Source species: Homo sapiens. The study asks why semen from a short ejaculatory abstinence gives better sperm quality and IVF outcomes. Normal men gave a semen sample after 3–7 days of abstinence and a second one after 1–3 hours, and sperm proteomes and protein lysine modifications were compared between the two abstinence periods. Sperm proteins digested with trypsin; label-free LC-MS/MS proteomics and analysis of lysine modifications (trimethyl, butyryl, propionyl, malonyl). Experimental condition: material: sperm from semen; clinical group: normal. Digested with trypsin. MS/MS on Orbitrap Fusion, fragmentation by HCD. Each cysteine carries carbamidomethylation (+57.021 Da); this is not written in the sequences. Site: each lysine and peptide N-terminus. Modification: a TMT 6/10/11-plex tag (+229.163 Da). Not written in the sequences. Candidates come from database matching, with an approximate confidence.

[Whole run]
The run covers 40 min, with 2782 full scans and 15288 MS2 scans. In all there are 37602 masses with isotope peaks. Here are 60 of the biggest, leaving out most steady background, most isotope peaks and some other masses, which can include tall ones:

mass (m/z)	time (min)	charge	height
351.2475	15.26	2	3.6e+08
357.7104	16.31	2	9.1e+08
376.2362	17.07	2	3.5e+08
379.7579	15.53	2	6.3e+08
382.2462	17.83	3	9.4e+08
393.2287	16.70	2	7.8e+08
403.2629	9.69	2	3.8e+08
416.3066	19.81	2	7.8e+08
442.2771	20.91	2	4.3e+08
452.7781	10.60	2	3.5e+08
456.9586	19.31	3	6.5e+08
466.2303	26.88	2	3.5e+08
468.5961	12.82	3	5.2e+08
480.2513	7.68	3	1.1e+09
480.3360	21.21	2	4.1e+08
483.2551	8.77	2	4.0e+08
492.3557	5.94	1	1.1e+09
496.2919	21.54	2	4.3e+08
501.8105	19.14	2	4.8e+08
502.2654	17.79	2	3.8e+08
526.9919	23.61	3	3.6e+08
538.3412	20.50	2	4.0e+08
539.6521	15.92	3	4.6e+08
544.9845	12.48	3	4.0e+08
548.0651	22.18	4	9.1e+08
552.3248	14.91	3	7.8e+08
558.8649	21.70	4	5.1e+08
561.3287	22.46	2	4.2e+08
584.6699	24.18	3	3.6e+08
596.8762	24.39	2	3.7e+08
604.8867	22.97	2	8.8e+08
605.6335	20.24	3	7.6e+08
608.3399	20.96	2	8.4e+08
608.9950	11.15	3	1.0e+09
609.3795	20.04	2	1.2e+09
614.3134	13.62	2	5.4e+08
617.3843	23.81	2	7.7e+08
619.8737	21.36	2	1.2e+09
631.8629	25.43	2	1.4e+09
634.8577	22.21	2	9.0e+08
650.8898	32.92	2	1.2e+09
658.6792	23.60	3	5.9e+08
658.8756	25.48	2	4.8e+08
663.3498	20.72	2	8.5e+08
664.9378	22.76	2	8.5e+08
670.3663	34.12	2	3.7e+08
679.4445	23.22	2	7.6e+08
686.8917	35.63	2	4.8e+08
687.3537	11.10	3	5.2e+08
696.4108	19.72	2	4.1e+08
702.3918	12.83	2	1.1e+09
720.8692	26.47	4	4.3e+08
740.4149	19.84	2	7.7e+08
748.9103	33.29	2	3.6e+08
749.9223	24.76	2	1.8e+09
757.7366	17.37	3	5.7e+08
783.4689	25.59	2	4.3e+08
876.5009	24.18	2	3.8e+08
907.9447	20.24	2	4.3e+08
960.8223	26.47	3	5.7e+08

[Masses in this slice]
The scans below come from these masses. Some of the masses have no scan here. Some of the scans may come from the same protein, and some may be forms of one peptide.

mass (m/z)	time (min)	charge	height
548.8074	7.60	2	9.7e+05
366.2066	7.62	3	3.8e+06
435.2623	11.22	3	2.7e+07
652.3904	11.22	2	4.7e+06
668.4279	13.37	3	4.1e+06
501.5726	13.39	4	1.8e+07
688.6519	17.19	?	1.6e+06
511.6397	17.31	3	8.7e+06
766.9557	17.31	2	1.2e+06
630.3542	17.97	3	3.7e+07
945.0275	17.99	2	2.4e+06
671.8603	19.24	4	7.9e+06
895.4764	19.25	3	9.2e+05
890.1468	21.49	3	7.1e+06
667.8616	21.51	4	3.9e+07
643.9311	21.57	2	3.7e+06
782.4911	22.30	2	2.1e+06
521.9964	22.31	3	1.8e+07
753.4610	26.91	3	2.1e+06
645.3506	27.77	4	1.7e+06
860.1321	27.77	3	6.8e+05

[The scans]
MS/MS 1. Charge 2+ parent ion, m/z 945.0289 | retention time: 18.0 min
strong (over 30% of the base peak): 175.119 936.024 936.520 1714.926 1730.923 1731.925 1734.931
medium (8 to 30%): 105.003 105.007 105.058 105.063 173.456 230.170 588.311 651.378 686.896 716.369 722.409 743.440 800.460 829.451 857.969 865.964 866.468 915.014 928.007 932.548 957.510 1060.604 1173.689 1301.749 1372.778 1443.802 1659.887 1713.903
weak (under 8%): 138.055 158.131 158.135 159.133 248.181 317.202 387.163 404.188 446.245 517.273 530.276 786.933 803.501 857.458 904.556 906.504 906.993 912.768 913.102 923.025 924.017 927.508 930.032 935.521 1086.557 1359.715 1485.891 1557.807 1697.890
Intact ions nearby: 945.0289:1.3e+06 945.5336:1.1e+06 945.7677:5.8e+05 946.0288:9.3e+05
Assignment: SEKEQLQALNDR 0.99
Source protein: Neurofilament heavy polypeptide (NEFH, P12036)
Labelled peaks: 936.520 parent-NH3^2+, 175.119 y1, 1714.926 b11, 936.024 parent-H2O^2+, 857.969 b11^2+, 230.170 cleaved tag, 957.510 y8, 932.548 b4, 722.409 y10^2+, 686.896 b8^2+, 1301.749 b7, 651.378 b7^2+, 743.440 b9^2+, 1173.689 b6, 1060.604 b5, 716.369 y6, 588.311 y5, 1443.802 y10, 829.451 y7, 800.460 b10^2+, 1372.778 b8, 446.245 b2, 803.501 b3, 786.933 y11^2+, 1086.557 y9, 387.163 y3-NH3, 404.188 y3, 517.273 y4, 317.202 b1, 904.556 a4

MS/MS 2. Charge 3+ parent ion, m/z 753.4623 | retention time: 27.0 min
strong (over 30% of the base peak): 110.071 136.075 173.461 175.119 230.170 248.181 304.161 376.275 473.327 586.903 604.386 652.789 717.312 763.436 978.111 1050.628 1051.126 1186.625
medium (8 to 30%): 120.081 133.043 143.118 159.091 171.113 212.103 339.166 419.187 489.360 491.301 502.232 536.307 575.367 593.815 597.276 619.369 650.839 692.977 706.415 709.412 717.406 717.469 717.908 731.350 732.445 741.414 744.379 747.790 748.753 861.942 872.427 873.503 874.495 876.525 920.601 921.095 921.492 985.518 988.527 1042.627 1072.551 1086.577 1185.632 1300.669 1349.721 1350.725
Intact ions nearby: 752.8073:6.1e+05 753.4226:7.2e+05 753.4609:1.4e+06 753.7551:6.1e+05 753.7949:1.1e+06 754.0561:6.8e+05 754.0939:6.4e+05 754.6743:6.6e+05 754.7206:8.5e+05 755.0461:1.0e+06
Assignment: KLKDVLLQVDDER 0.90
Source protein: Myosin-9 (MYH9, P35579)
Labelled peaks: 230.170 cleaved tag, 304.161 y2, 978.111 b11^2+, 586.903 b4^2+, 175.119 y1, 921.095 b10^2+ isotope, 692.977 b6^2+, 1086.577 y9, 920.601 b10^2+, 419.187 y3, 747.790 parent-NH3^3+, 1042.627 b12^2+

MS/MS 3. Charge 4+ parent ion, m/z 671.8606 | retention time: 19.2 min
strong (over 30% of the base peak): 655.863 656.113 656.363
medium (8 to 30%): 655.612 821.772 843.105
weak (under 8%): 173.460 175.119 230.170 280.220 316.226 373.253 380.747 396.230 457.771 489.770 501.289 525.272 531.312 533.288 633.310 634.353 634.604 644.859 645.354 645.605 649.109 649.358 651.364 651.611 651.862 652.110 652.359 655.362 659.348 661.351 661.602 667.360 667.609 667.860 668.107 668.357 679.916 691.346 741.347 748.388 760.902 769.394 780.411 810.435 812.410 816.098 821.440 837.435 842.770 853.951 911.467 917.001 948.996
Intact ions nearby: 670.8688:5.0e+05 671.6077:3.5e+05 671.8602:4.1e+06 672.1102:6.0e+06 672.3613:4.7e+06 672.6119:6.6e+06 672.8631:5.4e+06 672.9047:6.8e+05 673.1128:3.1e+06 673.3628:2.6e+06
Assignment: KM[Oxidation]EDSVGCLETAEEVKR 0.90
Source protein: Myosin-9 (MYH9, P35579)
Labelled peaks: 656.113 parent-CH4SO^4+ isotope, 656.363 parent-CH4SO^4+ 2nd isotope, 655.863 parent-CH4SO^4+, 853.951 y13^2+, 668.357 parent-NH3^4+ 3rd isotope, 668.107 parent-NH3^4+ 2nd isotope, 760.902 y11^2+, 667.609 parent-NH3^4+, 531.312 y7^2+, 489.770 b4^2+, 230.170 cleaved tag, 667.860 parent-NH3^4+ isotope, 175.119 y1, 380.747 y4^2+, 812.410 b10^2+, 667.360 parent-H2O^4+, 691.346 b8^2+, 810.435 y12^2+, 316.226 y3^2+, 911.467 y14^2+, 533.288 b5^2+, 837.435 b16^3+

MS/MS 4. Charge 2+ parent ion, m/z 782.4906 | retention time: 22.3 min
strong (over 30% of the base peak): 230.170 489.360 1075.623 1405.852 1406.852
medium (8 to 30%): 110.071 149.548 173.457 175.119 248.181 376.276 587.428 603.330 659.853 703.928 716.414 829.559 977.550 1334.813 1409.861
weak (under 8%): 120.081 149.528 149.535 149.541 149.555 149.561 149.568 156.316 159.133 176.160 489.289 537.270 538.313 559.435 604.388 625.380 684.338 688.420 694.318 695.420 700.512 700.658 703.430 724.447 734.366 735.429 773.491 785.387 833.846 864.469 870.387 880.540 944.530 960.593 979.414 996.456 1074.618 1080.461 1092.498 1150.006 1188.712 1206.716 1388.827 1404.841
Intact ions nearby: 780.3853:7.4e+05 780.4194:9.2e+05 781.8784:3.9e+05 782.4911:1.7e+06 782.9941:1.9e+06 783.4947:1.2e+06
Assignment: KLEMDLK 0.99
Source protein: Myosin-9 (MYH9, P35579)
Labelled peaks: 1075.623 b5, 489.360 y2, 230.170 cleaved tag, 376.276 y1, 587.428 b1, 977.550 y6, 829.559 b3, 773.491 parent-H2O^2+, 735.429 y4, 864.469 y5, 700.512 b2, 1188.712 b6, 604.388 y3, 538.313 b5^2+, 960.593 b4, 559.435 a1, 489.289 y6^2+

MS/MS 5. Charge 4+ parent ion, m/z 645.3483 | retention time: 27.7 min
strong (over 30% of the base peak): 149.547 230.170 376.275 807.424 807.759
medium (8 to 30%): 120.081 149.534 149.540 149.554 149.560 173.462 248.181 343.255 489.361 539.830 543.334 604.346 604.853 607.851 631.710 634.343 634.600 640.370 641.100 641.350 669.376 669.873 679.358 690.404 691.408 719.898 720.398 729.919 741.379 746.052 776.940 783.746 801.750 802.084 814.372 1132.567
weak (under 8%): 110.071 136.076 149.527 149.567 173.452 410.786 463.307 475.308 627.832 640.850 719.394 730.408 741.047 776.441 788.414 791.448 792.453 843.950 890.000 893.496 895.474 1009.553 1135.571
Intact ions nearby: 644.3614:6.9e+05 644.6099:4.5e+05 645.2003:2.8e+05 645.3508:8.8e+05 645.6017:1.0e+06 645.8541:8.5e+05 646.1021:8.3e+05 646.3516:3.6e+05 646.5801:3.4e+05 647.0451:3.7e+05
Assignment: IAEFTTNLTEEEEKSK + a sodium ion in place of a proton (+21.982 Da) (site open) 0.90
Source protein: Myosin-9 (MYH9, P35579)
Labelled peaks: 230.170 cleaved tag, 376.275 y1, 641.350 parent-NH3^4+ isotope, 543.334 b3, 641.100 parent-NH3^4+, 120.081 imm. F, 679.358 y13^3+, 539.830 y5^2+, 746.052 y15^3+, 604.853 y6^2+ isotope, 690.404 b4, 604.346 y6^2+, 343.255 b1, 410.786 y3^2+, 475.308 y4^2+, 791.448 b5, 463.307 y2, 843.950 y10^2+, 640.850 parent-H2O^4+

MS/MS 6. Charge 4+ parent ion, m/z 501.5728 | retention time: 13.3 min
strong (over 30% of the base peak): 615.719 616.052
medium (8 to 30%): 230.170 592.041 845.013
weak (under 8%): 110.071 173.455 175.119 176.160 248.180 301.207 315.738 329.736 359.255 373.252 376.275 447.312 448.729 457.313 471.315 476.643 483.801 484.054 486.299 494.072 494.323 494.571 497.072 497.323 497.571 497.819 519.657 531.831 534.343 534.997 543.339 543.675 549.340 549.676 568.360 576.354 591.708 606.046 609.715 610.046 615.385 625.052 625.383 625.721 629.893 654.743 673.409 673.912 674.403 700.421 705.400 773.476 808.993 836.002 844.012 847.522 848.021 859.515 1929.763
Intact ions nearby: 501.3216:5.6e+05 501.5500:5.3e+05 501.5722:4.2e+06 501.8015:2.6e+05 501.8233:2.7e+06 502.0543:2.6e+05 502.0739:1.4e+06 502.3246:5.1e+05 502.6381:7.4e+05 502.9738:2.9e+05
Assignment: AKSPVKEEAK 0.90
Source protein: Neurofilament heavy polypeptide (NEFH, P12036)
Labelled peaks: 230.170 cleaved tag, 629.893 y7^2+, 519.657 b8^3+, 447.312 y2, 673.912 y8^2+ isotope, 673.409 y8^2+, 497.819 parent-H2O^4+ 3rd isotope, 705.400 y4, 576.354 y3, 373.252 b3^2+, 376.275 y1, 476.643 b7^3+, 568.360 y9^3+, 497.571 parent-H2O^4+ 2nd isotope, 471.315 b5^2+, 531.831 y5^2+, 497.323 parent-H2O^4+ isotope, 329.736 b2^2+, 543.675 b9^3+ isotope, 497.072 parent-H2O^4+, 543.339 b9^3+, 301.207 b1

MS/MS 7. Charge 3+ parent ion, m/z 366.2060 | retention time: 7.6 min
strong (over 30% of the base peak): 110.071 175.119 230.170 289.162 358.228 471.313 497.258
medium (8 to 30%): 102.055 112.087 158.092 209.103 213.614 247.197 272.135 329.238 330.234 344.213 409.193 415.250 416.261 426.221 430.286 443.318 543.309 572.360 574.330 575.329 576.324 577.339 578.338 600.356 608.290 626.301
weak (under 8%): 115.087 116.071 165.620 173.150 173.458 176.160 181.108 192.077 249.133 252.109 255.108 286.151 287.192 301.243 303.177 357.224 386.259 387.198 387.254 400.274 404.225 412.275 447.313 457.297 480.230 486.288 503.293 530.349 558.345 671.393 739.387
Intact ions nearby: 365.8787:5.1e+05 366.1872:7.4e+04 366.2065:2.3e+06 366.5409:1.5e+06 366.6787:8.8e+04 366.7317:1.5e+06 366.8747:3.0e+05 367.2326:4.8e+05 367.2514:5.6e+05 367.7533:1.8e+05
Assignment: QLEAHNR 0.99
Source protein: Neurofilament heavy polypeptide (NEFH, P12036)
Labelled peaks: 358.228 b1, 110.071 imm. H, 175.119 y1, 471.313 b2, 230.170 cleaved tag, 289.162 y2, 497.258 y4, 426.221 y3, 600.356 b3, 330.234 a1, 213.614 y3^2+, 102.055 imm. E, 272.135 y2-NH3, 209.103 internal AH, 626.301 y5, 443.318 a2, 158.092 y1-NH3, 572.360 a3, 112.087 imm. R-NH3, 608.290 y5-H2O, 409.193 y3-NH3, 252.109 internal HN, 671.393 b4, 249.133 y4^2+, 181.108 internal AH-CO, 739.387 y6, 480.230 y4-NH3

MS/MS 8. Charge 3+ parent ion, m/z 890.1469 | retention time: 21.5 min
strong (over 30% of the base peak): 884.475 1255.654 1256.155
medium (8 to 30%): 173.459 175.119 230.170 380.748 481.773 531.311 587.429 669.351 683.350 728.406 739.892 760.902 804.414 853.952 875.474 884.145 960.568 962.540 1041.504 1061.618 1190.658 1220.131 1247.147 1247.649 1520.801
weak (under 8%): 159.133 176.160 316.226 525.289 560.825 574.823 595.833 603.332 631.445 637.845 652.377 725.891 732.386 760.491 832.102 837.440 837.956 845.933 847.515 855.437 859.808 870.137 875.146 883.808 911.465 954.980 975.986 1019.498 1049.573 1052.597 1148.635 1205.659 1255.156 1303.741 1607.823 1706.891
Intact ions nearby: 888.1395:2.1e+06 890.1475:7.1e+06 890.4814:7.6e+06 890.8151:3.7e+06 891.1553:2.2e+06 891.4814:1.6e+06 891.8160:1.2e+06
Compared with scan 3, the neutral mass is about 15.99 Da lighter. Recurring here: that scan's y1, y3^2+, y4^2+, y7^2+, y11^2+, y13^2+ and y14^2+. Moved by the same mass, divided by the ion's charge: scan 3's b4^2+ to 481.773, b5^2+ to 525.289, b8^2+ to 683.350, b10^2+ to 804.414.
Assignment: KMEDSVGCLETAEEVKR 0.99
Source protein: Myosin-9 (MYH9, P35579)
Labelled peaks: 884.475 parent-NH3^3+, 853.952 y13^2+, 962.540 b4, 884.145 parent-H2O^3+, 804.414 b10^2+, 481.773 b4^2+, 230.170 cleaved tag, 683.350 b8^2+, 1061.618 y7, 531.311 y7^2+, 175.119 y1, 1190.658 y8, 380.748 y4^2+, 960.568 y6, 587.429 b1, 1041.504 y16^2+, 1520.801 y11, 739.892 b9^2+, 760.902 y11^2+, 316.226 y3^2+, 525.289 b5^2+, 574.823 b6^2+, 603.332 b7^2+, 760.491 y4, 911.465 y14^2+, 1706.891 y13, 1148.635 b6, 1303.741 y9, 845.933 b11-H2O^2+, 1607.823 b10, 595.833 y8^2+, 847.515 b3, 1049.573 b5, 652.377 y9^2+, 1019.498 b14^2+, 1205.659 b7, 631.445 y3, 954.980 b13^2+, 732.386 y10^2+, 975.986 y15^2+

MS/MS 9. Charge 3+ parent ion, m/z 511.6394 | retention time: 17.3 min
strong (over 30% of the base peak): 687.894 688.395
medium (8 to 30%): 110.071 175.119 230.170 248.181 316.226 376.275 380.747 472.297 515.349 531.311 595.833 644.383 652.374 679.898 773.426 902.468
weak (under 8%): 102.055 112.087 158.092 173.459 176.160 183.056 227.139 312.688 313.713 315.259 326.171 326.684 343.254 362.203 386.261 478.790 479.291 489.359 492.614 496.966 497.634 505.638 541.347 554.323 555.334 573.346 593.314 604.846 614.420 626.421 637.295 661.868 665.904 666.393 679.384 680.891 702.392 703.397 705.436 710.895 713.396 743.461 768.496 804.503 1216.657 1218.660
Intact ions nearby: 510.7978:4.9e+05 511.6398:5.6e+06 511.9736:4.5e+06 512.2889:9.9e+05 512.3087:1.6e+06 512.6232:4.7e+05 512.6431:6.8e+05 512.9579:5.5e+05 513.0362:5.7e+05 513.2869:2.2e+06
Relative to scan 8, the neutral mass is about 1135.52 Da lighter. The peaks in common include that scan's y1, y3^2+, y4^2+, y7^2+ and y8^2+. Moved by the same mass: scan 8's b10 to 472.297 (b2 here).
Assignment: LETAEEVKR 0.99
Source protein: Myosin-9 (MYH9, P35579)
Labelled peaks: 230.170 cleaved tag, 380.747 y4^2+, 175.119 y1, 679.898 b8^2+, 773.426 b5, 316.226 y3^2+, 644.383 b4, 902.468 b6, 531.311 y7^2+, 472.297 b2, 515.349 y2-NH3, 595.833 y8^2+, 573.346 b3, 505.638 parent-H2O^3+, 102.055 imm. E, 614.420 y3-NH3, 343.254 b1, 743.461 y4-NH3, 555.334 b3-H2O, 158.092 y1-NH3, 315.259 a1, 112.087 imm. R-NH3

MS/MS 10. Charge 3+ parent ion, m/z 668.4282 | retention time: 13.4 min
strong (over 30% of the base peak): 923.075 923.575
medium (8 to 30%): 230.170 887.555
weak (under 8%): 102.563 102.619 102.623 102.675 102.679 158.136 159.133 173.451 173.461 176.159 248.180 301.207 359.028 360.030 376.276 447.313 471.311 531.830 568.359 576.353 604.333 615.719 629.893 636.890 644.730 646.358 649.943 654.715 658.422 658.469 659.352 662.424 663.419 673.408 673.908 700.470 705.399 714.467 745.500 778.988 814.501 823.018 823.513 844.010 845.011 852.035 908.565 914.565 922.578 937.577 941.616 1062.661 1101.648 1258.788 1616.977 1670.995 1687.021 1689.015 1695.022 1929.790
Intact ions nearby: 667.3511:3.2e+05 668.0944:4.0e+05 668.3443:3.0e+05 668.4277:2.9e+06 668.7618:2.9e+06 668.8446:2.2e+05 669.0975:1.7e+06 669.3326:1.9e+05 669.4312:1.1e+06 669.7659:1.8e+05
The same neutral mass as scan 6, in a different charge state and at about the same time. Recurring here: that scan's y1, y2, y3, y4, y5^2+, y7^2+, y8^2+ and y9^3+.
Assignment: AKSPVKEEAK 0.99
Source protein: Neurofilament heavy polypeptide (NEFH, P12036)
Labelled peaks: 230.170 cleaved tag, 714.467 b7^2+, 649.943 b6^2+, 778.988 b8^2+, 576.353 y3, 662.424 parent-H2O^3+, 531.830 y5^2+, 376.276 y1, 629.893 y7^2+, 447.313 y2, 673.908 y8^2+ isotope, 705.399 y4, 745.500 b3, 673.408 y8^2+, 941.616 b5, 1258.788 y7, 852.035 y9^2+, 814.501 b9^2+, 658.469 b2, 301.207 b1, 568.359 y9^3+, 471.311 b5^2+, 1062.661 y5

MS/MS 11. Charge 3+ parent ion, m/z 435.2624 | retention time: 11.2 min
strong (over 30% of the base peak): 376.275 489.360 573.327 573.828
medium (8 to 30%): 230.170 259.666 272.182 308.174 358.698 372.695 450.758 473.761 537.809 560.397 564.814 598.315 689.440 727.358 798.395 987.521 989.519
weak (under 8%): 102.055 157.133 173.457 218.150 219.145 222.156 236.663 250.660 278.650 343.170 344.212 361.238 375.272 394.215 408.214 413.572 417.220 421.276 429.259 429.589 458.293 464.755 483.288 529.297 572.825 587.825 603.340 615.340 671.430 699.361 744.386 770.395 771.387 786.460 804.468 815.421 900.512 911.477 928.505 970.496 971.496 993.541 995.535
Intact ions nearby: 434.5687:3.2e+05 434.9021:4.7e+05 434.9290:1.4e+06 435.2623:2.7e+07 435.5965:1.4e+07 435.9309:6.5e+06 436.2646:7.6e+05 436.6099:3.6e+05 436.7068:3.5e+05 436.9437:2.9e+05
Assignment: NRDEAIK 0.99
Source protein: Myosin-9 (MYH9, P35579)
Labelled peaks: 376.275 y1, 489.360 y2, 560.397 y3, 727.358 b4-NH3, 598.315 b3-NH3, 308.174 b3^2+, 230.170 cleaved tag, 798.395 b5-NH3, 372.695 b4^2+, 689.440 y4, 408.214 b5^2+, 804.468 y5, 815.421 b5, 900.512 a6, 464.755 b6^2+, 250.660 b2^2+, 483.288 b2-NH3, 928.505 b6, 102.055 imm. E, 615.340 b3, 744.386 b4, 344.212 b1, 671.430 y4-H2O, 429.589 parent-NH3^3+, 911.477 b6-NH3, 786.460 y5-H2O, 429.259 parent-H2O^3+

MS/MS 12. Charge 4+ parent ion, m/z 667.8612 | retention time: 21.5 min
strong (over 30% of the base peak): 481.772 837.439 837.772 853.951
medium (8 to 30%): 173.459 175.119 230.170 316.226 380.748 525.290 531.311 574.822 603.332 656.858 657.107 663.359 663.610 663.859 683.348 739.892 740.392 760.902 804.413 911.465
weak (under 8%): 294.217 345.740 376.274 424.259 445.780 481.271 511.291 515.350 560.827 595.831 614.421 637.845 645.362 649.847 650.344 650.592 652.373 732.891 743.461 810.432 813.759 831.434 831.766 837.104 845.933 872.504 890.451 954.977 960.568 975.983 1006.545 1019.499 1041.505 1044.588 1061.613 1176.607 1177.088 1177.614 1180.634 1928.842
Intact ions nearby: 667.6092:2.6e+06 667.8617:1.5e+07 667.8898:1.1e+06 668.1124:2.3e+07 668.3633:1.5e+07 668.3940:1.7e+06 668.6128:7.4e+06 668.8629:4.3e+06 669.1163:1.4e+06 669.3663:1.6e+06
The same neutral mass as scan 8, at another charge and at about the same time. Shared peaks include scan 8's y7^2+, y8^2+, y9^2+, y11^2+, y13^2+, y14^2+, y15^2+ and y16^2+.
Assignment: KMEDSVGCLETAEEVKR 0.99
Source protein: Myosin-9 (MYH9, P35579)
Labelled peaks: 481.772 b4^2+, 853.951 y13^2+, 683.348 b8^2+, 760.902 y11^2+, 804.413 b10^2+, 663.610 parent-NH3^4+, 531.311 y7^2+, 663.859 parent-NH3^4+ isotope, 663.359 parent-H2O^4+, 525.290 b5^2+, 230.170 cleaved tag, 740.392 b9^2+ isotope, 380.748 y4^2+, 175.119 y1, 739.892 b9^2+, 574.822 b6^2+, 911.465 y14^2+, 603.332 b7^2+, 316.226 y3^2+, 424.259 b3^2+, 652.373 y9^2+, 954.977 b13^2+, 810.432 y12^2+, 845.933 b11-H2O^2+, 294.217 b1^2+, 1041.505 y16^2+, 595.831 y8^2+, 960.568 y6, 743.461 y4-NH3, 872.504 y5-NH3, 1061.613 y7, 1019.499 b14^2+, 975.983 y15^2+, 614.421 y3-NH3, 1044.588 y7-NH3, 515.350 y2-NH3, 890.451 b12^2+

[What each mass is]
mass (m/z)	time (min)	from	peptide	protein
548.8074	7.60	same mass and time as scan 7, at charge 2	QLEAHNR	NEFH
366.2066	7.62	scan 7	QLEAHNR	NEFH
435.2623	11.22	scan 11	NRDEAIK	MYH9
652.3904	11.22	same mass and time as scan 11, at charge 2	NRDEAIK	MYH9
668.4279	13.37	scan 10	AKSPVKEEAK	NEFH
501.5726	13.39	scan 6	AKSPVKEEAK	NEFH
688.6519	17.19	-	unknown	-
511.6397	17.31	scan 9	LETAEEVKR	MYH9
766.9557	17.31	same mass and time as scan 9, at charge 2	LETAEEVKR	MYH9
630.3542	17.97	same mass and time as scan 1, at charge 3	SEKEQLQALNDR	NEFH
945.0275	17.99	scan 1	SEKEQLQALNDR	NEFH
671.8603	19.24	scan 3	KM[Oxidation]EDSVGCLETAEEVKR	MYH9
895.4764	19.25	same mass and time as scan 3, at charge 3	KM[Oxidation]EDSVGCLETAEEVKR	MYH9
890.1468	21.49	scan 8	KMEDSVGCLETAEEVKR	MYH9
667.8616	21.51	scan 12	KMEDSVGCLETAEEVKR	MYH9
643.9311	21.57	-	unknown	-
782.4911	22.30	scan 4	KLEMDLK	MYH9
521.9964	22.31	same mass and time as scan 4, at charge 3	KLEMDLK	MYH9
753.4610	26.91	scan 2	KLKDVLLQVDDER	MYH9
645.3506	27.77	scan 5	IAEFTTNLTEEEEKSK plus a sodium ion in place of a proton (+21.982 Da), site not determined	MYH9
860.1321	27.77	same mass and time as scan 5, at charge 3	IAEFTTNLTEEEEKSK with a sodium ion in place of a proton (+21.982 Da); the site is not settled	MYH9

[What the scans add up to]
- Scans 1, 6, 7 and 10: 3 peptides of Neurofilament heavy polypeptide (NEFH, P12036). These scans cover residues 96-107, 117-123 and 516-525 of its 1020 residues.
- Scans 2, 3, 4, 5, 8, 9, 11 and 12: 6 peptides of Myosin-9 (MYH9, P35579). These scans cover residues 1001-1016, 1372-1388, 1614-1620, 1632-1638 and 1843-1855 of its 1960 residues.